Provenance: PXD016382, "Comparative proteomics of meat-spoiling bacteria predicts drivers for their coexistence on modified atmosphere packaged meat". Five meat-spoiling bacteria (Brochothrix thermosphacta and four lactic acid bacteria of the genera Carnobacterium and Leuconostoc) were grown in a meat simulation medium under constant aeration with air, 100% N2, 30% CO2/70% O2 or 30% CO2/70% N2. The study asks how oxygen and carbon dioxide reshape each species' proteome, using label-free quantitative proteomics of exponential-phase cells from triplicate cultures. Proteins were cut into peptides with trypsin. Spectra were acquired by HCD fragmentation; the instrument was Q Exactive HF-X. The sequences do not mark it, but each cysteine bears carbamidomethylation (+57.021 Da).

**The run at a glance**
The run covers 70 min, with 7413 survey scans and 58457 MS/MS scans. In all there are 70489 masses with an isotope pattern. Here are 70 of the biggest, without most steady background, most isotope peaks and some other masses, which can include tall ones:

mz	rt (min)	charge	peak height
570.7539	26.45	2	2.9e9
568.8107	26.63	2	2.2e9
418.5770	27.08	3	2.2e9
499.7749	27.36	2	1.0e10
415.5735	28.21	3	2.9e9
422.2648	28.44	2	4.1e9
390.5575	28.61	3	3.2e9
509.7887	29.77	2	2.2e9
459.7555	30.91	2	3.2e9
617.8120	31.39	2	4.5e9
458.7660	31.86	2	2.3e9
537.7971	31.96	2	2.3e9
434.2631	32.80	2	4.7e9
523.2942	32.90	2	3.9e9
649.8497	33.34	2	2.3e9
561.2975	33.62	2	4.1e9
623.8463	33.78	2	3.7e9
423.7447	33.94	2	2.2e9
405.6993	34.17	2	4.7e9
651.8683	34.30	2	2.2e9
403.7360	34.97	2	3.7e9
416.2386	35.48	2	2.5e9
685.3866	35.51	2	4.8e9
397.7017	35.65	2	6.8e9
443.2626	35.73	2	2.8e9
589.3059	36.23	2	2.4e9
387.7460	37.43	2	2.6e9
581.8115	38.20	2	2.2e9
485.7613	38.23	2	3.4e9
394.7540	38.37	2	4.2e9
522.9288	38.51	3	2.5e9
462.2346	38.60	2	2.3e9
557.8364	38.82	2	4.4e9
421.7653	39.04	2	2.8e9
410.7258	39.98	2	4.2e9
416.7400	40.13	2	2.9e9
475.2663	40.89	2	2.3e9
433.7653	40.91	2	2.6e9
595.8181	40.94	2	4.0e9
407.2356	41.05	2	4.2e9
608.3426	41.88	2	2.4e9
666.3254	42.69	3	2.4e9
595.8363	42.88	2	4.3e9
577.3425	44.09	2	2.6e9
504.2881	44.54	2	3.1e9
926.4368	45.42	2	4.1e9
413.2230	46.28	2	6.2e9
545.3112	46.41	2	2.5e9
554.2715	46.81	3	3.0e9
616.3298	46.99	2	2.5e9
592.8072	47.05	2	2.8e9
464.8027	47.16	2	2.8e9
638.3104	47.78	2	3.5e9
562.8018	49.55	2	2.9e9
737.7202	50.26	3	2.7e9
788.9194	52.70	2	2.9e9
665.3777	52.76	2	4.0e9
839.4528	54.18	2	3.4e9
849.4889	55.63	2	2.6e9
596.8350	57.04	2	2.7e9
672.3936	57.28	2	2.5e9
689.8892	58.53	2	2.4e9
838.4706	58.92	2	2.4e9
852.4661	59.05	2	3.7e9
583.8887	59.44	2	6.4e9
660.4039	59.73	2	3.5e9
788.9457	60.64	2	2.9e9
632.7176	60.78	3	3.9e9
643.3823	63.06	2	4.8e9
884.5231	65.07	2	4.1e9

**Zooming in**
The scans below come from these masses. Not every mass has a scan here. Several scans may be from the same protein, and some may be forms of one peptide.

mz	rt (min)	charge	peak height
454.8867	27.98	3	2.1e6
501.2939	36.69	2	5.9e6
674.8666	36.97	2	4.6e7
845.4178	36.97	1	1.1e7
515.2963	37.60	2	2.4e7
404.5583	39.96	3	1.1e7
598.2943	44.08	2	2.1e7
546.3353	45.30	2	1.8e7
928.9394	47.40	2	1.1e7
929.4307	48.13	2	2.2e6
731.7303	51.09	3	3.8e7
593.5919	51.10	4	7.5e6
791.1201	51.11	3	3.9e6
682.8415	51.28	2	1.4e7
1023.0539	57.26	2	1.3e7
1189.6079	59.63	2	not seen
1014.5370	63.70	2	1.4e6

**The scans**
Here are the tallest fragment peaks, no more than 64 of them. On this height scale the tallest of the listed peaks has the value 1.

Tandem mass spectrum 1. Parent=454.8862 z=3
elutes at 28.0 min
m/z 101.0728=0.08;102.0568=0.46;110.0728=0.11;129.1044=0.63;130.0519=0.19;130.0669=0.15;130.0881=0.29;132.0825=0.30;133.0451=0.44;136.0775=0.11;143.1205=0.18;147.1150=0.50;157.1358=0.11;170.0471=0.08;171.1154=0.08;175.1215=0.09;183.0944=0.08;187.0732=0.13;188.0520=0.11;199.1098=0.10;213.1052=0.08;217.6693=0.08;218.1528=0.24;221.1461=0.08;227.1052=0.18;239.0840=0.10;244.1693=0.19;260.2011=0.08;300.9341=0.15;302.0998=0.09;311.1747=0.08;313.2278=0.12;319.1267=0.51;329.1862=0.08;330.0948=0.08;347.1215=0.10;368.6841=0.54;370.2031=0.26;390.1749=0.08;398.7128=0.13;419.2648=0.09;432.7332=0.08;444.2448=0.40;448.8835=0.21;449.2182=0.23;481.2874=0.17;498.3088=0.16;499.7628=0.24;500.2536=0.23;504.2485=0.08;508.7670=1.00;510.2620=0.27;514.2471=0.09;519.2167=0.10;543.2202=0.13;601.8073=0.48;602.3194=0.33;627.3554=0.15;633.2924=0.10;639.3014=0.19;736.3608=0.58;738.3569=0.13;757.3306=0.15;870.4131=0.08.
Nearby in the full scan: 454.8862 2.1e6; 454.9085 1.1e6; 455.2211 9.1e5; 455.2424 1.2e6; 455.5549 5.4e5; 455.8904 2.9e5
Candidates, best first:
1) CWENRNENIK (good, 90%)
Protein: Nicotinate phosphoribosyltransferase (CNY62_01005, A0A1D2LI65)
Labelled peaks:
m/z 101.0728=0.08 (n/a);102.0568=0.46 (immonium E);110.0728=0.11 (n/a);129.1044=0.63 (y1-H2O);130.0519=0.19 (n/a);130.0669=0.15 (n/a);130.0881=0.29 (y1-NH3);132.0825=0.30 (n/a);133.0451=0.44 (a1);136.0775=0.11 (n/a);143.1205=0.18 (n/a);147.1150=0.50 (y1);157.1358=0.11 (n/a);170.0471=0.08 (n/a);171.1154=0.08 (n/a);175.1215=0.09 (n/a);183.0944=0.08 (n/a);187.0732=0.13 (n/a);188.0520=0.11 (n/a);199.1098=0.10 (n/a);213.1052=0.08 (n/a);217.6693=0.08 (n/a);218.1528=0.24 (n/a);221.1461=0.08 (n/a);227.1052=0.18 (n/a);239.0840=0.10 (n/a);244.1693=0.19 (n/a);260.2011=0.08 (y2);300.9341=0.15 (n/a);302.0998=0.09 (n/a);311.1747=0.08 (n/a);313.2278=0.12 (n/a);319.1267=0.51 (a2);329.1862=0.08 (n/a);330.0948=0.08 (n/a);347.1215=0.10 (b2);368.6841=0.54 (n/a);370.2031=0.26 (n/a);390.1749=0.08 (n/a);398.7128=0.13 (n/a);419.2648=0.09 (n/a);432.7332=0.08 (n/a);444.2448=0.40 (y7 2+);448.8835=0.21 (precursor-H2O 3+);449.2182=0.23 (precursor-H2O 3+ 13C);481.2874=0.17 (n/a);498.3088=0.16 (n/a);499.7628=0.24 (y8-H2O 2+);500.2536=0.23 (y8-NH3 2+);504.2485=0.08 (n/a);508.7670=1.00 (y8 2+);510.2620=0.27 (n/a);514.2471=0.09 (int. ENRN);519.2167=0.10 (n/a);543.2202=0.13 (b8-H2O 2+);601.8073=0.48 (y9 2+);602.3194=0.33 (n/a);627.3554=0.15 (n/a);633.2924=0.10 (n/a);639.3014=0.19 (n/a);736.3608=0.58 (n/a);738.3569=0.13 (n/a);757.3306=0.15 (n/a);870.4131=0.08 (n/a).

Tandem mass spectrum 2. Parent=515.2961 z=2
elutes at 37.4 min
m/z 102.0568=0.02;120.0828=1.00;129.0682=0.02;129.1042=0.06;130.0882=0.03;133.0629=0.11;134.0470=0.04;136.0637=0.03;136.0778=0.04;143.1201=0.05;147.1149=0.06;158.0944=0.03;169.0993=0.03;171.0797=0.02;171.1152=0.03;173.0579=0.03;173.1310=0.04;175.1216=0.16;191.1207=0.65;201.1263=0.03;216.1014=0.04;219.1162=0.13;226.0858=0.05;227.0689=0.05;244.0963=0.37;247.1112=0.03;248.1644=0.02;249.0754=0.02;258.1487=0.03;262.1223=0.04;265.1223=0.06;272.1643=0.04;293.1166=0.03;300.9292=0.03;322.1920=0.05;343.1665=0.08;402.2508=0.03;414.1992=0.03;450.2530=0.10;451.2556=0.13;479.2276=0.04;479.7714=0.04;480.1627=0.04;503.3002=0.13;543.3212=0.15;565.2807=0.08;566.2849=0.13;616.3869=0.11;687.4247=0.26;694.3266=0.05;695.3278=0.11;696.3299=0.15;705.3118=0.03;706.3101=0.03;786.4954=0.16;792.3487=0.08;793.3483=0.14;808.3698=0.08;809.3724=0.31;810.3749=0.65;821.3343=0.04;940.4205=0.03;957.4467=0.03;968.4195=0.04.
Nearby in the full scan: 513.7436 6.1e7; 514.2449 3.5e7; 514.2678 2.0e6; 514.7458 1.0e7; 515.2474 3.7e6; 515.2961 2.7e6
Candidates, best first:
1) DQVAITAGVR (firm, 99%)
Protein: Chorismate synthase (aroC, A0A1D2LVS9)
Labelled peaks:
m/z 102.0568=0.02 (n/a);120.0828=1.00 (n/a);129.0682=0.02 (n/a);129.1042=0.06 (n/a);130.0882=0.03 (n/a);133.0629=0.11 (n/a);134.0470=0.04 (n/a);136.0637=0.03 (n/a);136.0778=0.04 (n/a);143.1201=0.05 (n/a);147.1149=0.06 (n/a);158.0944=0.03 (y1-NH3);169.0993=0.03 (n/a);171.0797=0.02 (n/a);171.1152=0.03 (n/a);173.0579=0.03 (n/a);173.1310=0.04 (n/a);175.1216=0.16 (y1);191.1207=0.65 (n/a);201.1263=0.03 (n/a);216.1014=0.04 (a2);219.1162=0.13 (n/a);226.0858=0.05 (b2-H2O);227.0689=0.05 (b2-NH3);244.0963=0.37 (b2);247.1112=0.03 (n/a);248.1644=0.02 (n/a);249.0754=0.02 (n/a);258.1487=0.03 (n/a);262.1223=0.04 (n/a);265.1223=0.06 (n/a);272.1643=0.04 (n/a);293.1166=0.03 (n/a);300.9292=0.03 (n/a);322.1920=0.05 (n/a);343.1665=0.08 (b3);402.2508=0.03 (y4);414.1992=0.03 (n/a);450.2530=0.10 (n/a);451.2556=0.13 (n/a);479.2276=0.04 (n/a);479.7714=0.04 (n/a);480.1627=0.04 (n/a);503.3002=0.13 (y5);543.3212=0.15 (n/a);565.2807=0.08 (n/a);566.2849=0.13 (n/a);616.3869=0.11 (y6);687.4247=0.26 (y7);694.3266=0.05 (n/a);695.3278=0.11 (n/a);696.3299=0.15 (n/a);705.3118=0.03 (n/a);706.3101=0.03 (n/a);786.4954=0.16 (y8);792.3487=0.08 (n/a);793.3483=0.14 (n/a);808.3698=0.08 (n/a);809.3724=0.31 (n/a);810.3749=0.65 (n/a);821.3343=0.04 (n/a);940.4205=0.03 (n/a);957.4467=0.03 (n/a);968.4195=0.04 (n/a).
Looks chimeric with: AFNEDQFR, charge 2, m/z 513.74; its peaks: b2 219.12, y2 322.19, y3 450.25, y4 565.28, y5 694.33, y6 808.37

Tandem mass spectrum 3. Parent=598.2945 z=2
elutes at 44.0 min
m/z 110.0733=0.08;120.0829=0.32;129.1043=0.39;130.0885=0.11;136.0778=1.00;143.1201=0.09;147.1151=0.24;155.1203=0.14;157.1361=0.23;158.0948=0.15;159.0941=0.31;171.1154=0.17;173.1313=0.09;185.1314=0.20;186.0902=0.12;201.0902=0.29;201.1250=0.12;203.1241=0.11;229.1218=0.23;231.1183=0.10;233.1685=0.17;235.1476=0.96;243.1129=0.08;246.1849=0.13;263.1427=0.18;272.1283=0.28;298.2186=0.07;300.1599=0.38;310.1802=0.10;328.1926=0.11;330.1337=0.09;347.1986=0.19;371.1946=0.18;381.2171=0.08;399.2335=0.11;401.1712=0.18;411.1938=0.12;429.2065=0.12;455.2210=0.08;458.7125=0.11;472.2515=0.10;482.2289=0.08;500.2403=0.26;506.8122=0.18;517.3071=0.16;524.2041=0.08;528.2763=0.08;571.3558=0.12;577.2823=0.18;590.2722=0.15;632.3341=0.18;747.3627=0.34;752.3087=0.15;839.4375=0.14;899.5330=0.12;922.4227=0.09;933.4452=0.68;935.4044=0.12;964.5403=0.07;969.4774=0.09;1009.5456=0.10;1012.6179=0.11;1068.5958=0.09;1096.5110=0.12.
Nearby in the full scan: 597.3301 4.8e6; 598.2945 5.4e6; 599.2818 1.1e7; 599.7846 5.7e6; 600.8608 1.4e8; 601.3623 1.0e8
Candidates, best first:
1) VYWDDGIAEK (firm, 99%)
Protein: Nicotinate phosphoribosyltransferase (CNY62_01005, A0A1D2LI65)
Labelled peaks:
m/z 110.0733=0.08 (n/a);120.0829=0.32 (n/a);129.1043=0.39 (y1-H2O);130.0885=0.11 (y1-NH3);136.0778=1.00 (immonium Y);143.1201=0.09 (n/a);147.1151=0.24 (y1);155.1203=0.14 (n/a);157.1361=0.23 (n/a);158.0948=0.15 (n/a);159.0941=0.31 (immonium W);171.1154=0.17 (n/a);173.1313=0.09 (n/a);185.1314=0.20 (n/a);186.0902=0.12 (n/a);201.0902=0.29 (n/a);201.1250=0.12 (n/a);203.1241=0.11 (n/a);229.1218=0.23 (n/a);231.1183=0.10 (n/a);233.1685=0.17 (n/a);235.1476=0.96 (a2);243.1129=0.08 (n/a);246.1849=0.13 (n/a);263.1427=0.18 (b2);272.1283=0.28 (n/a);298.2186=0.07 (n/a);300.1599=0.38 (n/a);310.1802=0.10 (n/a);328.1926=0.11 (n/a);330.1337=0.09 (n/a);347.1986=0.19 (y3);371.1946=0.18 (n/a);381.2171=0.08 (n/a);399.2335=0.11 (n/a);401.1712=0.18 (int. DDGI);411.1938=0.12 (n/a);429.2065=0.12 (n/a);455.2210=0.08 (n/a);458.7125=0.11 (y8-NH3 2+);472.2515=0.10 (n/a);482.2289=0.08 (n/a);500.2403=0.26 (n/a);506.8122=0.18 (n/a);517.3071=0.16 (y5);524.2041=0.08 (n/a);528.2763=0.08 (n/a);571.3558=0.12 (n/a);577.2823=0.18 (n/a);590.2722=0.15 (n/a);632.3341=0.18 (y6);747.3627=0.34 (y7);752.3087=0.15 (n/a);839.4375=0.14 (n/a);899.5330=0.12 (n/a);922.4227=0.09 (n/a);933.4452=0.68 (y8);935.4044=0.12 (n/a);964.5403=0.07 (n/a);969.4774=0.09 (n/a);1009.5456=0.10 (n/a);1012.6179=0.11 (n/a);1068.5958=0.09 (n/a);1096.5110=0.12 (y9).

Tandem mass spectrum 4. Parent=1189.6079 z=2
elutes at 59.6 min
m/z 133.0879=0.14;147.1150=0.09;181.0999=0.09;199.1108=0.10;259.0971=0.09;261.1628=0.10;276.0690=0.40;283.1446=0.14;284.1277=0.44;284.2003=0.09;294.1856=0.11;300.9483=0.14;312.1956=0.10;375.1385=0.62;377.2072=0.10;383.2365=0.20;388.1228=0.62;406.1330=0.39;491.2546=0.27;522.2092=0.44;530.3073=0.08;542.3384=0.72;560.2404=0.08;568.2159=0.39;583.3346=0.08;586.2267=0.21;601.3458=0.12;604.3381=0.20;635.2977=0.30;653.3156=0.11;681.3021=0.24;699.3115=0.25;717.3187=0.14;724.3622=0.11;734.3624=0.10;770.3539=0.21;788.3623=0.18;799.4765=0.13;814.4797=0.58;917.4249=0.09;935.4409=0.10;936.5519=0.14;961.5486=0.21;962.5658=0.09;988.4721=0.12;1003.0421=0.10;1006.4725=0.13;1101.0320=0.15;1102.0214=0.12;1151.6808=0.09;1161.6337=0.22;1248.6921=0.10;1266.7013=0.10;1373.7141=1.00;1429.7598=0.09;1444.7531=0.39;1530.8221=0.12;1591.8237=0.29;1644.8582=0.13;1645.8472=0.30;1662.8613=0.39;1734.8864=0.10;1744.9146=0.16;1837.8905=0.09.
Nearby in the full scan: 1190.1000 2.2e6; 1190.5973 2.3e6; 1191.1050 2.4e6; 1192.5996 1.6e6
Candidates, best first:
1) DCVFLVDTYDTLHSGIPNAIK (good, 90%)
Protein: Nicotinate phosphoribosyltransferase (CNY62_01005, A0A1D2LI65)
Labelled peaks:
m/z 133.0879=0.14 (n/a);147.1150=0.09 (y1);181.0999=0.09 (n/a);199.1108=0.10 (n/a);259.0971=0.09 (n/a);261.1628=0.10 (n/a);276.0690=0.40 (b2);283.1446=0.14 (int. PNA);284.1277=0.44 (n/a);284.2003=0.09 (n/a);294.1856=0.11 (n/a);300.9483=0.14 (n/a);312.1956=0.10 (n/a);375.1385=0.62 (b3);377.2072=0.10 (n/a);383.2365=0.20 (n/a);388.1228=0.62 (n/a);406.1330=0.39 (n/a);491.2546=0.27 (n/a);522.2092=0.44 (b4);530.3073=0.08 (n/a);542.3384=0.72 (y5);560.2404=0.08 (n/a);568.2159=0.39 (n/a);583.3346=0.08 (n/a);586.2267=0.21 (n/a);601.3458=0.12 (n/a);604.3381=0.20 (n/a);635.2977=0.30 (b5);653.3156=0.11 (n/a);681.3021=0.24 (n/a);699.3115=0.25 (n/a);717.3187=0.14 (n/a);724.3622=0.11 (n/a);734.3624=0.10 (b6);770.3539=0.21 (n/a);788.3623=0.18 (n/a);799.4765=0.13 (y8);814.4797=0.58 (n/a);917.4249=0.09 (n/a);935.4409=0.10 (n/a);936.5519=0.14 (n/a);961.5486=0.21 (n/a);962.5658=0.09 (n/a);988.4721=0.12 (n/a);1003.0421=0.10 (n/a);1006.4725=0.13 (n/a);1101.0320=0.15 (n/a);1102.0214=0.12 (n/a);1151.6808=0.09 (n/a);1161.6337=0.22 (n/a);1248.6921=0.10 (n/a);1266.7013=0.10 (n/a);1373.7141=1.00 (n/a);1429.7598=0.09 (n/a);1444.7531=0.39 (n/a);1530.8221=0.12 (n/a);1591.8237=0.29 (n/a);1644.8582=0.13 (y15);1645.8472=0.30 (n/a);1662.8613=0.39 (n/a);1734.8864=0.10 (n/a);1744.9146=0.16 (n/a);1837.8905=0.09 (n/a).

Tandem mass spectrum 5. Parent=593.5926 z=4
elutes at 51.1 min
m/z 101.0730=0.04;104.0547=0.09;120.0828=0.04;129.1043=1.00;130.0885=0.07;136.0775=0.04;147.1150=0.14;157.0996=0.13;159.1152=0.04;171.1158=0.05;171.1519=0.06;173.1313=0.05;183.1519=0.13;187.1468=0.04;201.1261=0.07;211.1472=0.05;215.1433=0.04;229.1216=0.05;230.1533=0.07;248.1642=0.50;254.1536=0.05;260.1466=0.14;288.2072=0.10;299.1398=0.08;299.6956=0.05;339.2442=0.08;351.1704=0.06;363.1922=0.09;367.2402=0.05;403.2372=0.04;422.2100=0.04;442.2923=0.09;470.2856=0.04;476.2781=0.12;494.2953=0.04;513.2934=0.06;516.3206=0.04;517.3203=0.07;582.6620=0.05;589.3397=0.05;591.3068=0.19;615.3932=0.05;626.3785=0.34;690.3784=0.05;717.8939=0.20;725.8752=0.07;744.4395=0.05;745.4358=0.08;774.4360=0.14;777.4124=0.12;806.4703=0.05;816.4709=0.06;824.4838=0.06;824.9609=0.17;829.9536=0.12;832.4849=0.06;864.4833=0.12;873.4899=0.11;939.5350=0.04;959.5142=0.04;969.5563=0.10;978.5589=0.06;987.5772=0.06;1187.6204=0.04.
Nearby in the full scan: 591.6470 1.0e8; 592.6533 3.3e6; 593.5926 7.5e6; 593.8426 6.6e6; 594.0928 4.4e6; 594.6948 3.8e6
Candidates, best first:
1) GVMKPIPTLYRPLQSVDIDTK (firm, 99%)
Protein: Chorismate synthase (aroC, A0A1D2LVS9)
Labelled peaks:
m/z 101.0730=0.04 (immonium Q);104.0547=0.09 (immonium M);120.0828=0.04 (n/a);129.1043=1.00 (a2);130.0885=0.07 (y1-NH3);136.0775=0.04 (immonium Y);147.1150=0.14 (y1);157.0996=0.13 (b2);159.1152=0.04 (n/a);171.1158=0.05 (n/a);171.1519=0.06 (n/a);173.1313=0.05 (n/a);183.1519=0.13 (int. PI-CO);187.1468=0.04 (int. TL-CO);201.1261=0.07 (int. DI-CO);211.1472=0.05 (int. PI);215.1433=0.04 (int. TL);229.1216=0.05 (int. DI);230.1533=0.07 (y2-H2O);248.1642=0.50 (y2);254.1536=0.05 (n/a);260.1466=0.14 (a3);288.2072=0.10 (n/a);299.1398=0.08 (n/a);299.6956=0.05 (n/a);339.2442=0.08 (int. KPI);351.1704=0.06 (n/a);363.1922=0.09 (y3);367.2402=0.05 (n/a);403.2372=0.04 (n/a);422.2100=0.04 (n/a);442.2923=0.09 (n/a);470.2856=0.04 (int. MKPI);476.2781=0.12 (y4);494.2953=0.04 (n/a);513.2934=0.06 (b5);516.3206=0.04 (n/a);517.3203=0.07 (n/a);582.6620=0.05 (y15 3+);589.3397=0.05 (precursor-NH3 4+);591.3068=0.19 (y5);615.3932=0.05 (n/a);626.3785=0.34 (b6);690.3784=0.05 (y6);717.8939=0.20 (y12 2+);725.8752=0.07 (n/a);744.4395=0.05 (n/a);745.4358=0.08 (n/a);774.4360=0.14 (y13 2+);777.4124=0.12 (y7);806.4703=0.05 (b8-H2O);816.4709=0.06 (n/a);824.4838=0.06 (b8);824.9609=0.17 (y14 2+);829.9536=0.12 (n/a);832.4849=0.06 (b15-H2O 2+);864.4833=0.12 (y15-H2O 2+);873.4899=0.11 (y15 2+);939.5350=0.04 (b17-H2O 2+);959.5142=0.04 (n/a);969.5563=0.10 (y17-H2O 2+);978.5589=0.06 (y17 2+);987.5772=0.06 (n/a);1187.6204=0.04 (n/a).

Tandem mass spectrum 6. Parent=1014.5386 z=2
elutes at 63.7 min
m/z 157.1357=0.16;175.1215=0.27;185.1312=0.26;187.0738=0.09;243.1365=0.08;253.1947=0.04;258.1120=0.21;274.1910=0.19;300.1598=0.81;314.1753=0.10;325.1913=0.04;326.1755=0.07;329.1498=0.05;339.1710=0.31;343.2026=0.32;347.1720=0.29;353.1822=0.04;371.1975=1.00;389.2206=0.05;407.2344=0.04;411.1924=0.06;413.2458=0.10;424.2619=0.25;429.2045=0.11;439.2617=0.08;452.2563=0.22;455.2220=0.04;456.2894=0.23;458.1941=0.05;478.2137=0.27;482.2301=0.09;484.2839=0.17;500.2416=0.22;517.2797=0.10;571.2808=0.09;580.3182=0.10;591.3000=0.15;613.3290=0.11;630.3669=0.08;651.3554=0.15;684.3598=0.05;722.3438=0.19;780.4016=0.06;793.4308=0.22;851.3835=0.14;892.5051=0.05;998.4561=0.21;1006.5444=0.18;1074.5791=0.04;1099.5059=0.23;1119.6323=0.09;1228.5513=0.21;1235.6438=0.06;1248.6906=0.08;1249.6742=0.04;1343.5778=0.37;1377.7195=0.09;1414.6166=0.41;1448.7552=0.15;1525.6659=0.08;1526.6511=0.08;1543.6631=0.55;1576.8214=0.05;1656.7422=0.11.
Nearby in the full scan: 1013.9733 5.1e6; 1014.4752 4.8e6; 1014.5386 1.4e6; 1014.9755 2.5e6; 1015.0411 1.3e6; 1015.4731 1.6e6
Candidates, best first:
1) [Gln->pyro-Glu]-QLNIQAEEINVYIQDVR (firm, 99%)
Protein: Asp23/Gls24 family envelope stress response protein (CNY62_11820, A0A1D2JXP4)
Labelled peaks:
m/z 157.1357=0.16 (n/a);175.1215=0.27 (y1);185.1312=0.26 (n/a);187.0738=0.09 (n/a);243.1365=0.08 (n/a);253.1947=0.04 (n/a);258.1120=0.21 (n/a);274.1910=0.19 (y2);300.1598=0.81 (n/a);314.1753=0.10 (n/a);325.1913=0.04 (n/a);326.1755=0.07 (n/a);329.1498=0.05 (int. QAE);339.1710=0.31 (b3);343.2026=0.32 (n/a);347.1720=0.29 (n/a);353.1822=0.04 (n/a);371.1975=1.00 (n/a);389.2206=0.05 (y3);407.2344=0.04 (n/a);411.1924=0.06 (n/a);413.2458=0.10 (n/a);424.2619=0.25 (a4);429.2045=0.11 (n/a);439.2617=0.08 (n/a);452.2563=0.22 (b4);455.2220=0.04 (n/a);456.2894=0.23 (n/a);458.1941=0.05 (int. QAEE);478.2137=0.27 (n/a);482.2301=0.09 (n/a);484.2839=0.17 (n/a);500.2416=0.22 (n/a);517.2797=0.10 (y4);571.2808=0.09 (n/a);580.3182=0.10 (b5);591.3000=0.15 (n/a);613.3290=0.11 (n/a);630.3669=0.08 (y5);651.3554=0.15 (b6);684.3598=0.05 (n/a);722.3438=0.19 (n/a);780.4016=0.06 (b7);793.4308=0.22 (y6);851.3835=0.14 (n/a);892.5051=0.05 (y7);998.4561=0.21 (n/a);1006.5444=0.18 (y8);1074.5791=0.04 (n/a);1099.5059=0.23 (n/a);1119.6323=0.09 (y9);1228.5513=0.21 (n/a);1235.6438=0.06 (b11);1248.6906=0.08 (n/a);1249.6742=0.04 (n/a);1343.5778=0.37 (n/a);1377.7195=0.09 (y11);1414.6166=0.41 (n/a);1448.7552=0.15 (y12);1525.6659=0.08 (n/a);1526.6511=0.08 (n/a);1543.6631=0.55 (n/a);1576.8214=0.05 (y13);1656.7422=0.11 (n/a).
Looks chimeric with: LADAIEADETFEMLMGDR, charge 2, m/z 1013.97; its peaks: b2 185.13, b3 300.16, y3 347.17, b4 371.20, y4 478.21, b5 484.28, y5 591.30, b6 613.33, y6 722.34, y7 851.38, y8 998.46, y9 1099.51, y10 1228.55, y11 1343.58, y12 1414.62, y13 1543.66, y14 1656.74

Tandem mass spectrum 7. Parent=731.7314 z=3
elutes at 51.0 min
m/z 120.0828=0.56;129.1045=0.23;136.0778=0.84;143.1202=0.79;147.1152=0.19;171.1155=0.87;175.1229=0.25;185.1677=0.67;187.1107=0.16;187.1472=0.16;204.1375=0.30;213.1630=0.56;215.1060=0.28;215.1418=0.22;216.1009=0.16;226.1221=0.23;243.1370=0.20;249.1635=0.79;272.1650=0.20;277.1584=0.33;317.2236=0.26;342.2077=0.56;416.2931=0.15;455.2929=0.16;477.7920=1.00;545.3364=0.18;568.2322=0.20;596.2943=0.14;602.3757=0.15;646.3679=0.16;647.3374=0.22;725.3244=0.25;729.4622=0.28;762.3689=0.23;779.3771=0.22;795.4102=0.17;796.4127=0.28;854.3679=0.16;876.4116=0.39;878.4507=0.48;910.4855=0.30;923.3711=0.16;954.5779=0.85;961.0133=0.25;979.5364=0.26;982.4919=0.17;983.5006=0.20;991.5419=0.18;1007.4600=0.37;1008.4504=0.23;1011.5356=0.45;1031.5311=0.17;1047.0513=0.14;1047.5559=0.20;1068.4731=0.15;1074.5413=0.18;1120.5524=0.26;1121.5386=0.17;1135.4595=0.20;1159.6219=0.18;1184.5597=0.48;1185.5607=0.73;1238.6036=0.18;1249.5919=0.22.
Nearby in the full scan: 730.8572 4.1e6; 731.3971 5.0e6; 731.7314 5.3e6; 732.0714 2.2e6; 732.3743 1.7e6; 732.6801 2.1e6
Candidates, best first: no reliable match

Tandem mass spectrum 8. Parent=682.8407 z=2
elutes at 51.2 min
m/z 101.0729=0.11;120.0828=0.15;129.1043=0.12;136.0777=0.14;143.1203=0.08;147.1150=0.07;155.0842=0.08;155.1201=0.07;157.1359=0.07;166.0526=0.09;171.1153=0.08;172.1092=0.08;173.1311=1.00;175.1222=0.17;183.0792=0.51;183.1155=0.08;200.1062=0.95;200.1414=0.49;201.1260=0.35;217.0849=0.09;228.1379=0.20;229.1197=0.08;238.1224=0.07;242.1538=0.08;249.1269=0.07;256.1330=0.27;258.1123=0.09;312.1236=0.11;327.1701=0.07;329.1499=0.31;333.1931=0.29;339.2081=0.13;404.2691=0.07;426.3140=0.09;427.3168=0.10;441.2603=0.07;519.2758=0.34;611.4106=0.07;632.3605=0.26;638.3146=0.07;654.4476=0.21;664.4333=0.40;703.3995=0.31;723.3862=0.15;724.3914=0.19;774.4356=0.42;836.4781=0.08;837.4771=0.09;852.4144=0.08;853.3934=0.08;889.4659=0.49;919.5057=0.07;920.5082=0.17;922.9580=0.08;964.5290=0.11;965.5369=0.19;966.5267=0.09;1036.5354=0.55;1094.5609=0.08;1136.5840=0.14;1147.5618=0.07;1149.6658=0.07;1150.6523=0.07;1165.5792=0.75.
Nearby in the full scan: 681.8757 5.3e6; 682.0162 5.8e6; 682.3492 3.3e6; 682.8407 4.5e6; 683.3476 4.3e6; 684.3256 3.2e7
Candidates, best first:
1) AQEFDAALWGTR (good, 90%)
Protein: Nicotinate phosphoribosyltransferase (CNY62_01005, A0A1D2LI65)
Labelled peaks:
m/z 101.0729=0.11 (immonium Q);120.0828=0.15 (immonium F);129.1043=0.12 (n/a);136.0777=0.14 (n/a);143.1203=0.08 (n/a);147.1150=0.07 (n/a);155.0842=0.08 (n/a);155.1201=0.07 (n/a);157.1359=0.07 (n/a);166.0526=0.09 (n/a);171.1153=0.08 (n/a);172.1092=0.08 (a2);173.1311=1.00 (n/a);175.1222=0.17 (y1);183.0792=0.51 (b2-NH3);183.1155=0.08 (n/a);200.1062=0.95 (b2);200.1414=0.49 (n/a);201.1260=0.35 (n/a);217.0849=0.09 (n/a);228.1379=0.20 (n/a);229.1197=0.08 (n/a);238.1224=0.07 (n/a);242.1538=0.08 (n/a);249.1269=0.07 (n/a);256.1330=0.27 (n/a);258.1123=0.09 (int. QE);312.1236=0.11 (b3-NH3);327.1701=0.07 (n/a);329.1499=0.31 (b3);333.1931=0.29 (y3);339.2081=0.13 (n/a);404.2691=0.07 (n/a);426.3140=0.09 (n/a);427.3168=0.10 (n/a);441.2603=0.07 (n/a);519.2758=0.34 (y4);611.4106=0.07 (n/a);632.3605=0.26 (y5);638.3146=0.07 (y11-H2O 2+);654.4476=0.21 (n/a);664.4333=0.40 (n/a);703.3995=0.31 (y6);723.3862=0.15 (n/a);724.3914=0.19 (n/a);774.4356=0.42 (y7);836.4781=0.08 (n/a);837.4771=0.09 (n/a);852.4144=0.08 (n/a);853.3934=0.08 (n/a);889.4659=0.49 (y8);919.5057=0.07 (n/a);920.5082=0.17 (n/a);922.9580=0.08 (n/a);964.5290=0.11 (n/a);965.5369=0.19 (n/a);966.5267=0.09 (n/a);1036.5354=0.55 (y9);1094.5609=0.08 (n/a);1136.5840=0.14 (n/a);1147.5618=0.07 (y10-H2O);1149.6658=0.07 (n/a);1150.6523=0.07 (n/a);1165.5792=0.75 (y10).

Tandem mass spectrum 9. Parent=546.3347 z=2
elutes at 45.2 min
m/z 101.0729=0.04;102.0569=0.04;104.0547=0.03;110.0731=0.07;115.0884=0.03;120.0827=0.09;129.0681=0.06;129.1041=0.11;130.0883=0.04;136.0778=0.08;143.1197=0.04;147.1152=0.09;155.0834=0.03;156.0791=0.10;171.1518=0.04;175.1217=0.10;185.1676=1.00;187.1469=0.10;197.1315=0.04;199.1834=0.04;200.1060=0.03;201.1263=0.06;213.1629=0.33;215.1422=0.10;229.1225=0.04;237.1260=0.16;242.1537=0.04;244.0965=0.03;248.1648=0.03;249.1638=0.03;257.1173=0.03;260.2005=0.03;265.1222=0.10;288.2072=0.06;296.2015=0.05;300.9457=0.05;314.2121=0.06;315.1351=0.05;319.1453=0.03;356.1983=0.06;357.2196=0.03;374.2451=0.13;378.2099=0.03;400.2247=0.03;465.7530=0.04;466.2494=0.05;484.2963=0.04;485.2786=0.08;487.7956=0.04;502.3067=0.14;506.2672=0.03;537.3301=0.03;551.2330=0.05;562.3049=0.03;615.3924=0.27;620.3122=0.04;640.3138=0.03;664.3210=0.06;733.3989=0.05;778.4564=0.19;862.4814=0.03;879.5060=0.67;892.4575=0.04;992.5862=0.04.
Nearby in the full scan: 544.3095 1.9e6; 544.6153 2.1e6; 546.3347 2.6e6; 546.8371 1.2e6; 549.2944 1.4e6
Candidates, best first:
1) VITYIQNLK (firm, 99%)
Protein: Nicotinate phosphoribosyltransferase (CNY62_01005, A0A1D2LI65)
Labelled peaks:
m/z 101.0729=0.04 (immonium Q);102.0569=0.04 (n/a);104.0547=0.03 (n/a);110.0731=0.07 (n/a);115.0884=0.03 (n/a);120.0827=0.09 (n/a);129.0681=0.06 (n/a);129.1041=0.11 (y1-H2O);130.0883=0.04 (y1-NH3);136.0778=0.08 (immonium Y);143.1197=0.04 (n/a);147.1152=0.09 (y1);155.0834=0.03 (n/a);156.0791=0.10 (n/a);171.1518=0.04 (n/a);175.1217=0.10 (n/a);185.1676=1.00 (a2);187.1469=0.10 (int. IT-CO);197.1315=0.04 (int. IT-H2O);199.1834=0.04 (n/a);200.1060=0.03 (n/a);201.1263=0.06 (n/a);213.1629=0.33 (b2);215.1422=0.10 (int. IT);229.1225=0.04 (n/a);237.1260=0.16 (int. TY-CO);242.1537=0.04 (int. IQ);244.0965=0.03 (n/a);248.1648=0.03 (n/a);249.1638=0.03 (n/a);257.1173=0.03 (n/a);260.2005=0.03 (y2);265.1222=0.10 (int. TY);288.2072=0.06 (n/a);296.2015=0.05 (b3-H2O);300.9457=0.05 (n/a);314.2121=0.06 (b3);315.1351=0.05 (n/a);319.1453=0.03 (n/a);356.1983=0.06 (int. IQN);357.2196=0.03 (y3-NH3);374.2451=0.13 (y3);378.2099=0.03 (int. ITY);400.2247=0.03 (n/a);465.7530=0.04 (n/a);466.2494=0.05 (n/a);484.2963=0.04 (y4-H2O);485.2786=0.08 (y4-NH3);487.7956=0.04 (y8-H2O 2+);502.3067=0.14 (y4);506.2672=0.03 (int. TYIQ);537.3301=0.03 (precursor-H2O 2+);551.2330=0.05 (n/a);562.3049=0.03 (n/a);615.3924=0.27 (y5);620.3122=0.04 (n/a);640.3138=0.03 (n/a);664.3210=0.06 (n/a);733.3989=0.05 (n/a);778.4564=0.19 (y6);862.4814=0.03 (y7-NH3);879.5060=0.67 (y7);892.4575=0.04 (n/a);992.5862=0.04 (y8).

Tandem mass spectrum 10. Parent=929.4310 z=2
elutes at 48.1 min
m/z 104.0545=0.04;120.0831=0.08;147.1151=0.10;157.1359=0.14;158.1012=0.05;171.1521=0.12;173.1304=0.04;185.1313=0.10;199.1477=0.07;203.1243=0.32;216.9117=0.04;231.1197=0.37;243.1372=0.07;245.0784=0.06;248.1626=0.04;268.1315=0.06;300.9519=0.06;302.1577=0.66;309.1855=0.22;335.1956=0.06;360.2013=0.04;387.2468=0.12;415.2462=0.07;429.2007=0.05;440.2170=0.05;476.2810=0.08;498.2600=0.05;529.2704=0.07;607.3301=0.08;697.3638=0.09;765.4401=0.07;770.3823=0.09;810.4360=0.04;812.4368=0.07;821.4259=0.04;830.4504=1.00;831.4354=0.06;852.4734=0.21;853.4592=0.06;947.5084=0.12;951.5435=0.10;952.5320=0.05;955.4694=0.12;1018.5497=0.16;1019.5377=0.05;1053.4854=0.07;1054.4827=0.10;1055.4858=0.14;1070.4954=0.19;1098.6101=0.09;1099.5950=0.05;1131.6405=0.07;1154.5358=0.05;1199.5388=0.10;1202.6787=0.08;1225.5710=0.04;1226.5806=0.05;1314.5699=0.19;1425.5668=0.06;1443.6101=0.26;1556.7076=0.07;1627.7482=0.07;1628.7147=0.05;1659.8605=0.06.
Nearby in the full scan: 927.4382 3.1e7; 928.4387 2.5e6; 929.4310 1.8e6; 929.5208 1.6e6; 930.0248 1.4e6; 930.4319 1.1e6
Candidates, best first:
1) MVAIEDEN[Deamidated]GQYMDTIK (firm, 99%)
Protein: Nicotinate phosphoribosyltransferase (CNY62_01005, A0A1D2LI65)
Labelled peaks:
m/z 104.0545=0.04 (immonium M);120.0831=0.08 (n/a);147.1151=0.10 (y1);157.1359=0.14 (n/a);158.1012=0.05 (n/a);171.1521=0.12 (n/a);173.1304=0.04 (n/a);185.1313=0.10 (n/a);199.1477=0.07 (n/a);203.1243=0.32 (a2);216.9117=0.04 (n/a);231.1197=0.37 (b2);243.1372=0.07 (n/a);245.0784=0.06 (n/a);248.1626=0.04 (n/a);268.1315=0.06 (n/a);300.9519=0.06 (n/a);302.1577=0.66 (b3);309.1855=0.22 (n/a);335.1956=0.06 (n/a);360.2013=0.04 (n/a);387.2468=0.12 (a4);415.2462=0.07 (b4);429.2007=0.05 (n/a);440.2170=0.05 (n/a);476.2810=0.08 (y4);498.2600=0.05 (n/a);529.2704=0.07 (n/a);607.3301=0.08 (y5);697.3638=0.09 (n/a);765.4401=0.07 (n/a);770.3823=0.09 (y6);810.4360=0.04 (n/a);812.4368=0.07 (n/a);821.4259=0.04 (n/a);830.4504=1.00 (n/a);831.4354=0.06 (n/a);852.4734=0.21 (n/a);853.4592=0.06 (n/a);947.5084=0.12 (n/a);951.5435=0.10 (n/a);952.5320=0.05 (n/a);955.4694=0.12 (y8);1018.5497=0.16 (n/a);1019.5377=0.05 (n/a);1053.4854=0.07 (y9-NH3);1054.4827=0.10 (n/a);1055.4858=0.14 (n/a);1070.4954=0.19 (y9);1098.6101=0.09 (n/a);1099.5950=0.05 (n/a);1131.6405=0.07 (n/a);1154.5358=0.05 (n/a);1199.5388=0.10 (y10);1202.6787=0.08 (n/a);1225.5710=0.04 (n/a);1226.5806=0.05 (n/a);1314.5699=0.19 (y11);1425.5668=0.06 (n/a);1443.6101=0.26 (y12);1556.7076=0.07 (y13);1627.7482=0.07 (y14);1628.7147=0.05 (n/a);1659.8605=0.06 (n/a).

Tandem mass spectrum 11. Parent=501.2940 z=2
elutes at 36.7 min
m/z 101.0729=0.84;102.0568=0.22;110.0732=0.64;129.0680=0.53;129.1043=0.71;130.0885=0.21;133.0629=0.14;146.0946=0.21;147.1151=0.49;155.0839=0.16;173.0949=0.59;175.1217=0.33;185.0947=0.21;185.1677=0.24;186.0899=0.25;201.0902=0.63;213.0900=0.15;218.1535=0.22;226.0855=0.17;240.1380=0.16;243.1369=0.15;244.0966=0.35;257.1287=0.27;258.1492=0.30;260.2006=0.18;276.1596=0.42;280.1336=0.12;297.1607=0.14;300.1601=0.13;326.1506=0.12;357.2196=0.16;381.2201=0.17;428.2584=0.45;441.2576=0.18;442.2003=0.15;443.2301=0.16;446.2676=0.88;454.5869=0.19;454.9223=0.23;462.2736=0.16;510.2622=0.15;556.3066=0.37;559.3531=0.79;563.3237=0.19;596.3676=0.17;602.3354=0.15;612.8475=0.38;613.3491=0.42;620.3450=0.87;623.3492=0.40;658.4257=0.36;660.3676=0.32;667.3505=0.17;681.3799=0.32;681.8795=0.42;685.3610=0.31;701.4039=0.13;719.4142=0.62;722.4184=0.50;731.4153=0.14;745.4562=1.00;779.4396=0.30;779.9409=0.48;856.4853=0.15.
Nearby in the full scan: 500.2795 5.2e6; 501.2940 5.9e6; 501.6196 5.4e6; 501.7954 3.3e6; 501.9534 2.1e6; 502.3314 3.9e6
Candidates, best first:
1) AGQSVIGIEK (firm, 99%)
Protein: Tripartite tricarboxylate transporter TctA family protein (BTBSAS_50024, A0A1D2LNH0)
Labelled peaks:
m/z 101.0729=0.84 (a2);102.0568=0.22 (immonium E);110.0732=0.64 (n/a);129.0680=0.53 (b2);129.1043=0.71 (y1-H2O);130.0885=0.21 (y1-NH3);133.0629=0.14 (n/a);146.0946=0.21 (n/a);147.1151=0.49 (y1);155.0839=0.16 (n/a);173.0949=0.59 (n/a);175.1217=0.33 (n/a);185.0947=0.21 (n/a);185.1677=0.24 (n/a);186.0899=0.25 (n/a);201.0902=0.63 (n/a);213.0900=0.15 (n/a);218.1535=0.22 (n/a);226.0855=0.17 (n/a);240.1380=0.16 (n/a);243.1369=0.15 (n/a);244.0966=0.35 (n/a);257.1287=0.27 (b3);258.1492=0.30 (y2-H2O);260.2006=0.18 (n/a);276.1596=0.42 (y2);280.1336=0.12 (n/a);297.1607=0.14 (n/a);300.1601=0.13 (int. GIE);326.1506=0.12 (b4-H2O);357.2196=0.16 (int. SVIG);381.2201=0.17 (n/a);428.2584=0.45 (y4-H2O);441.2576=0.18 (n/a);442.2003=0.15 (n/a);443.2301=0.16 (b5);446.2676=0.88 (y4);454.5869=0.19 (n/a);454.9223=0.23 (n/a);462.2736=0.16 (n/a);510.2622=0.15 (n/a);556.3066=0.37 (n/a);559.3531=0.79 (y5);563.3237=0.19 (n/a);596.3676=0.17 (n/a);602.3354=0.15 (n/a);612.8475=0.38 (n/a);613.3491=0.42 (n/a);620.3450=0.87 (n/a);623.3492=0.40 (n/a);658.4257=0.36 (y6);660.3676=0.32 (n/a);667.3505=0.17 (n/a);681.3799=0.32 (n/a);681.8795=0.42 (n/a);685.3610=0.31 (n/a);701.4039=0.13 (n/a);719.4142=0.62 (n/a);722.4184=0.50 (n/a);731.4153=0.14 (n/a);745.4562=1.00 (y7);779.4396=0.30 (n/a);779.9409=0.48 (n/a);856.4853=0.15 (y8-NH3).

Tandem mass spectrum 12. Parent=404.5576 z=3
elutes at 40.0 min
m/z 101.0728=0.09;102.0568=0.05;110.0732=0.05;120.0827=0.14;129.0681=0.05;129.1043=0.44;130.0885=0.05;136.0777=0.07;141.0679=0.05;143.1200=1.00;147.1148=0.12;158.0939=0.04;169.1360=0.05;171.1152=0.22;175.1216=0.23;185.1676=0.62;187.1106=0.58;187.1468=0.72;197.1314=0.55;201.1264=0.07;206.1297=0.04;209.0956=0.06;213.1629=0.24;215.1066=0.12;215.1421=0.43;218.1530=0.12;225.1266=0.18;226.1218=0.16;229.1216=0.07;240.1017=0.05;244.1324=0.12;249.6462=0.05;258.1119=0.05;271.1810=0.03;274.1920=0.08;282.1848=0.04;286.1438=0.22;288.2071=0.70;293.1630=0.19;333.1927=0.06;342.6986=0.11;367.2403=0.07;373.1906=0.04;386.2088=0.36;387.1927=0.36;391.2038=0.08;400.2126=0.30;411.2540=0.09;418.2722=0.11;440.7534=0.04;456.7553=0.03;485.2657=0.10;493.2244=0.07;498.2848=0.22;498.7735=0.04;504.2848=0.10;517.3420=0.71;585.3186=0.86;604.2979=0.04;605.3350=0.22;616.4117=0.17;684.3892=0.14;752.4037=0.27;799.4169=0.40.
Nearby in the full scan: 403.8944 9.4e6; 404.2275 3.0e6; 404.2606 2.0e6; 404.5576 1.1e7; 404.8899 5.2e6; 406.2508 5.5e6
Candidates, best first:
1) ELGIDVSSHVR (firm, 99%)
Protein: Chorismate synthase (aroC, A0A1D2LVS9)
Labelled peaks:
m/z 101.0728=0.09 (n/a);102.0568=0.05 (a1);110.0732=0.05 (immonium H);120.0827=0.14 (n/a);129.0681=0.05 (n/a);129.1043=0.44 (n/a);130.0885=0.05 (n/a);136.0777=0.07 (n/a);141.0679=0.05 (n/a);143.1200=1.00 (n/a);147.1148=0.12 (n/a);158.0939=0.04 (y1-NH3);169.1360=0.05 (n/a);171.1152=0.22 (n/a);175.1216=0.23 (y1);185.1676=0.62 (n/a);187.1106=0.58 (n/a);187.1468=0.72 (n/a);197.1314=0.55 (n/a);201.1264=0.07 (n/a);206.1297=0.04 (y3 2+);209.0956=0.06 (n/a);213.1629=0.24 (n/a);215.1066=0.12 (n/a);215.1421=0.43 (a2);218.1530=0.12 (n/a);225.1266=0.18 (b2-H2O);226.1218=0.16 (n/a);229.1216=0.07 (n/a);240.1017=0.05 (n/a);244.1324=0.12 (n/a);249.6462=0.05 (y4 2+);258.1119=0.05 (n/a);271.1810=0.03 (n/a);274.1920=0.08 (y2);282.1848=0.04 (n/a);286.1438=0.22 (int. GID);288.2071=0.70 (n/a);293.1630=0.19 (y5 2+);333.1927=0.06 (n/a);342.6986=0.11 (y6 2+);367.2403=0.07 (n/a);373.1906=0.04 (n/a);386.2088=0.36 (n/a);387.1927=0.36 (n/a);391.2038=0.08 (y7-H2O 2+);400.2126=0.30 (y7 2+);411.2540=0.09 (y3);418.2722=0.11 (n/a);440.7534=0.04 (n/a);456.7553=0.03 (y8 2+);485.2657=0.10 (y9 2+);493.2244=0.07 (n/a);498.2848=0.22 (y4);498.7735=0.04 (n/a);504.2848=0.10 (n/a);517.3420=0.71 (n/a);585.3186=0.86 (y5);604.2979=0.04 (n/a);605.3350=0.22 (n/a);616.4117=0.17 (n/a);684.3892=0.14 (y6);752.4037=0.27 (n/a);799.4169=0.40 (y7).

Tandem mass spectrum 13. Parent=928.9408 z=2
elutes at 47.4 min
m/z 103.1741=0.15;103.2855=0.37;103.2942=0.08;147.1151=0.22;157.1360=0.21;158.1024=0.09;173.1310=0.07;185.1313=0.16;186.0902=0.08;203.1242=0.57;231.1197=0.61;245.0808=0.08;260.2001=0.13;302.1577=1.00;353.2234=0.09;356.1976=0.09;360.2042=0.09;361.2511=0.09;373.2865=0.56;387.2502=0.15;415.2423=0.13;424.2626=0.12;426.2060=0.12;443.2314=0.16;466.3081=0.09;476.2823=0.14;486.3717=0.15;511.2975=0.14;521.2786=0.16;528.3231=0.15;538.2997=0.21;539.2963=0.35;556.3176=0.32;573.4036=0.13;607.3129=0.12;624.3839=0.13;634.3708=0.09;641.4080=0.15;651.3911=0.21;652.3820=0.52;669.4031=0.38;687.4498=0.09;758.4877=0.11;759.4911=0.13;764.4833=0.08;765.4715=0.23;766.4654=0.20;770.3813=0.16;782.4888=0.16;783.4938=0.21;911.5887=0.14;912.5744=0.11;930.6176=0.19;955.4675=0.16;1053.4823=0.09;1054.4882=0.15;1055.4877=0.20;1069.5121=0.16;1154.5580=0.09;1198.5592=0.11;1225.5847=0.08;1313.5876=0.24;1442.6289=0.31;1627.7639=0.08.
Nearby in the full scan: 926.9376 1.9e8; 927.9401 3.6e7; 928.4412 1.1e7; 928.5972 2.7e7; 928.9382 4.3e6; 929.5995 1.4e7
Against scan 10, this peptide measures about 0.98 Da lighter. The peaks in common include that scan's b2, b3, b4, y1, y4, y6 and y8. Moved by the same mass: scan 10's y9 to 1069.51, y10 to 1198.56, y11 to 1313.59, y12 to 1442.63.
Candidates, best first:
1) MVAIEDENGQYMDTIK (firm, 99%)
Protein: Nicotinate phosphoribosyltransferase (CNY62_01005, A0A1D2LI65)
Labelled peaks:
m/z 103.1741=0.15 (n/a);103.2855=0.37 (n/a);103.2942=0.08 (n/a);147.1151=0.22 (y1);157.1360=0.21 (n/a);158.1024=0.09 (n/a);173.1310=0.07 (n/a);185.1313=0.16 (n/a);186.0902=0.08 (n/a);203.1242=0.57 (a2);231.1197=0.61 (b2);245.0808=0.08 (n/a);260.2001=0.13 (y2);302.1577=1.00 (b3);353.2234=0.09 (n/a);356.1976=0.09 (n/a);360.2042=0.09 (n/a);361.2511=0.09 (y3);373.2865=0.56 (n/a);387.2502=0.15 (a4);415.2423=0.13 (b4);424.2626=0.12 (n/a);426.2060=0.12 (n/a);443.2314=0.16 (n/a);466.3081=0.09 (n/a);476.2823=0.14 (y4);486.3717=0.15 (n/a);511.2975=0.14 (n/a);521.2786=0.16 (n/a);528.3231=0.15 (n/a);538.2997=0.21 (n/a);539.2963=0.35 (n/a);556.3176=0.32 (n/a);573.4036=0.13 (n/a);607.3129=0.12 (y5);624.3839=0.13 (n/a);634.3708=0.09 (n/a);641.4080=0.15 (n/a);651.3911=0.21 (n/a);652.3820=0.52 (n/a);669.4031=0.38 (n/a);687.4498=0.09 (n/a);758.4877=0.11 (n/a);759.4911=0.13 (n/a);764.4833=0.08 (n/a);765.4715=0.23 (n/a);766.4654=0.20 (n/a);770.3813=0.16 (y6);782.4888=0.16 (n/a);783.4938=0.21 (n/a);911.5887=0.14 (n/a);912.5744=0.11 (n/a);930.6176=0.19 (n/a);955.4675=0.16 (y8);1053.4823=0.09 (n/a);1054.4882=0.15 (n/a);1055.4877=0.20 (n/a);1069.5121=0.16 (y9);1154.5580=0.09 (n/a);1198.5592=0.11 (y10);1225.5847=0.08 (n/a);1313.5876=0.24 (y11);1442.6289=0.31 (y12);1627.7639=0.08 (n/a).

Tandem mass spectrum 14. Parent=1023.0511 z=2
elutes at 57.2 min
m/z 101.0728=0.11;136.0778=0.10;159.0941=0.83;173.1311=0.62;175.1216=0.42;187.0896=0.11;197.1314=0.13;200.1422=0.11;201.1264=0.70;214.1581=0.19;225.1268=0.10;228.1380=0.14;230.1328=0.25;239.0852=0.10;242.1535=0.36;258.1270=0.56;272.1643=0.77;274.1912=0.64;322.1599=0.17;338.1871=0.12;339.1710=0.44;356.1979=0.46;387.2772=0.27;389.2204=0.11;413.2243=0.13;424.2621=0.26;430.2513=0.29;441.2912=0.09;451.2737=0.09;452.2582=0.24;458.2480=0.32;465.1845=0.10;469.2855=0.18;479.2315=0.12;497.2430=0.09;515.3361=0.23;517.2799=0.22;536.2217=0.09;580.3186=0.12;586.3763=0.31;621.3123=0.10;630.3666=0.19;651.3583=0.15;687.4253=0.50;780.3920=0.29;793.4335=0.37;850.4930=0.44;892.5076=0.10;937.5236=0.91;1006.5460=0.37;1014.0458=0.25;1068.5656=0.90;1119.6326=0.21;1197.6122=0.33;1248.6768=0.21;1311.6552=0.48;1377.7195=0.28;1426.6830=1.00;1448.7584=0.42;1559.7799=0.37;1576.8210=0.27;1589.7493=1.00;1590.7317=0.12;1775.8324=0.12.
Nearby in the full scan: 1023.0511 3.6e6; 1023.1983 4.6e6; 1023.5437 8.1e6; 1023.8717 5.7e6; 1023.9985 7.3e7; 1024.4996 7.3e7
Against scan 6, the neutral mass is about 17.03 Da heavier. Shared peaks include that scan's y5, y6, y7, y8, y9, y11, y12 and y13. Shifted by that mass: scan 6's b3 to 356.20, b4 to 469.29.
Candidates, best first:
1) QLNIQAEEINVYIQDVR (firm, 99%)
Protein: Asp23/Gls24 family envelope stress response protein (CNY62_11820, A0A1D2JXP4)
Labelled peaks:
m/z 101.0728=0.11 (a1);136.0778=0.10 (immonium Y);159.0941=0.83 (n/a);173.1311=0.62 (n/a);175.1216=0.42 (y1);187.0896=0.11 (n/a);197.1314=0.13 (n/a);200.1422=0.11 (n/a);201.1264=0.70 (n/a);214.1581=0.19 (a2);225.1268=0.10 (b2-NH3);228.1380=0.14 (n/a);230.1328=0.25 (n/a);239.0852=0.10 (n/a);242.1535=0.36 (b2);258.1270=0.56 (n/a);272.1643=0.77 (n/a);274.1912=0.64 (y2);322.1599=0.17 (n/a);338.1871=0.12 (b3-H2O);339.1710=0.44 (b3-NH3);356.1979=0.46 (b3);387.2772=0.27 (n/a);389.2204=0.11 (y3);413.2243=0.13 (n/a);424.2621=0.26 (n/a);430.2513=0.29 (n/a);441.2912=0.09 (a4);451.2737=0.09 (b4-H2O);452.2582=0.24 (b4-NH3);458.2480=0.32 (n/a);465.1845=0.10 (n/a);469.2855=0.18 (b4);479.2315=0.12 (n/a);497.2430=0.09 (n/a);515.3361=0.23 (n/a);517.2799=0.22 (y4);536.2217=0.09 (n/a);580.3186=0.12 (b5-NH3);586.3763=0.31 (n/a);621.3123=0.10 (n/a);630.3666=0.19 (y5);651.3583=0.15 (b6-NH3);687.4253=0.50 (n/a);780.3920=0.29 (n/a);793.4335=0.37 (y6);850.4930=0.44 (n/a);892.5076=0.10 (y7);937.5236=0.91 (n/a);1006.5460=0.37 (y8);1014.0458=0.25 (precursor-H2O 2+);1068.5656=0.90 (n/a);1119.6326=0.21 (y9);1197.6122=0.33 (n/a);1248.6768=0.21 (y10);1311.6552=0.48 (n/a);1377.7195=0.28 (y11);1426.6830=1.00 (n/a);1448.7584=0.42 (y12);1559.7799=0.37 (y13-NH3);1576.8210=0.27 (y13);1589.7493=1.00 (n/a);1590.7317=0.12 (n/a);1775.8324=0.12 (n/a).
Looks chimeric with: TVAWYDNEMSYTAQLVR, charge 2, m/z 1024.00; its peaks: b2 201.13, b3 272.16, y3 387.28, b4 458.25, y4 515.34, y5 586.38, b5 621.31, y6 687.43, y7 850.49, y8 937.52, y9 1068.57, y10 1197.61, y11 1311.66, y12 1426.68, y13 1589.75, y14 1775.83

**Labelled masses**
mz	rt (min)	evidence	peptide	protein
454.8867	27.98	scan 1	CWENRNENIK	Nicotinate phosphoribosyltransferase (A0A1D2LI65)
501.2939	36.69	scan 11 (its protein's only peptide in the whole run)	AGQSVIGIEK	Tripartite tricarboxylate transporter TctA family protein (A0A1D2LNH0) (rests on one peptide)
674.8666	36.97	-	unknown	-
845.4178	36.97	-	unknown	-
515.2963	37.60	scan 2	DQVAITAGVR	aroC
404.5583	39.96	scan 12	ELGIDVSSHVR	aroC
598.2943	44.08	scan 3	VYWDDGIAEK	Nicotinate phosphoribosyltransferase (A0A1D2LI65)
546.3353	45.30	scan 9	VITYIQNLK	Nicotinate phosphoribosyltransferase (A0A1D2LI65)
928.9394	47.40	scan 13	MVAIEDENGQYMDTIK	Nicotinate phosphoribosyltransferase (A0A1D2LI65)
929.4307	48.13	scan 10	MVAIEDEN[Deamidated]GQYMDTIK	Nicotinate phosphoribosyltransferase (A0A1D2LI65)
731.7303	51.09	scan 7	unknown	-
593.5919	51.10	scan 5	GVMKPIPTLYRPLQSVDIDTK	aroC
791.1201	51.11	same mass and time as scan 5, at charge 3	GVMKPIPTLYRPLQSVDIDTK	aroC
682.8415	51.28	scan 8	AQEFDAALWGTR	Nicotinate phosphoribosyltransferase (A0A1D2LI65)
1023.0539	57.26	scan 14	QLNIQAEEINVYIQDVR	Asp23/Gls24 family envelope stress response protein (A0A1D2JXP4)
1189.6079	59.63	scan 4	DCVFLVDTYDTLHSGIPNAIK	Nicotinate phosphoribosyltransferase (A0A1D2LI65)
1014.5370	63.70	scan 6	[Gln->pyro-Glu]-QLNIQAEEINVYIQDVR	Asp23/Gls24 family envelope stress response protein (A0A1D2JXP4)

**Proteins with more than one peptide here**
- Scans 1, 3, 4, 8, 9, 10 and 13: 6 peptides of Nicotinate phosphoribosyltransferase (CNY62_01005, A0A1D2LI65). These scans cover residues 24-33, 59-67, 166-177, 228-248, 335-350 and 469-478 of its 497 residues.
- Scans 2, 5 and 12: 3 peptides of Chorismate synthase (aroC, A0A1D2LVS9). These scans cover residues 54-63, 152-162 and 309-329 of its 389 residues.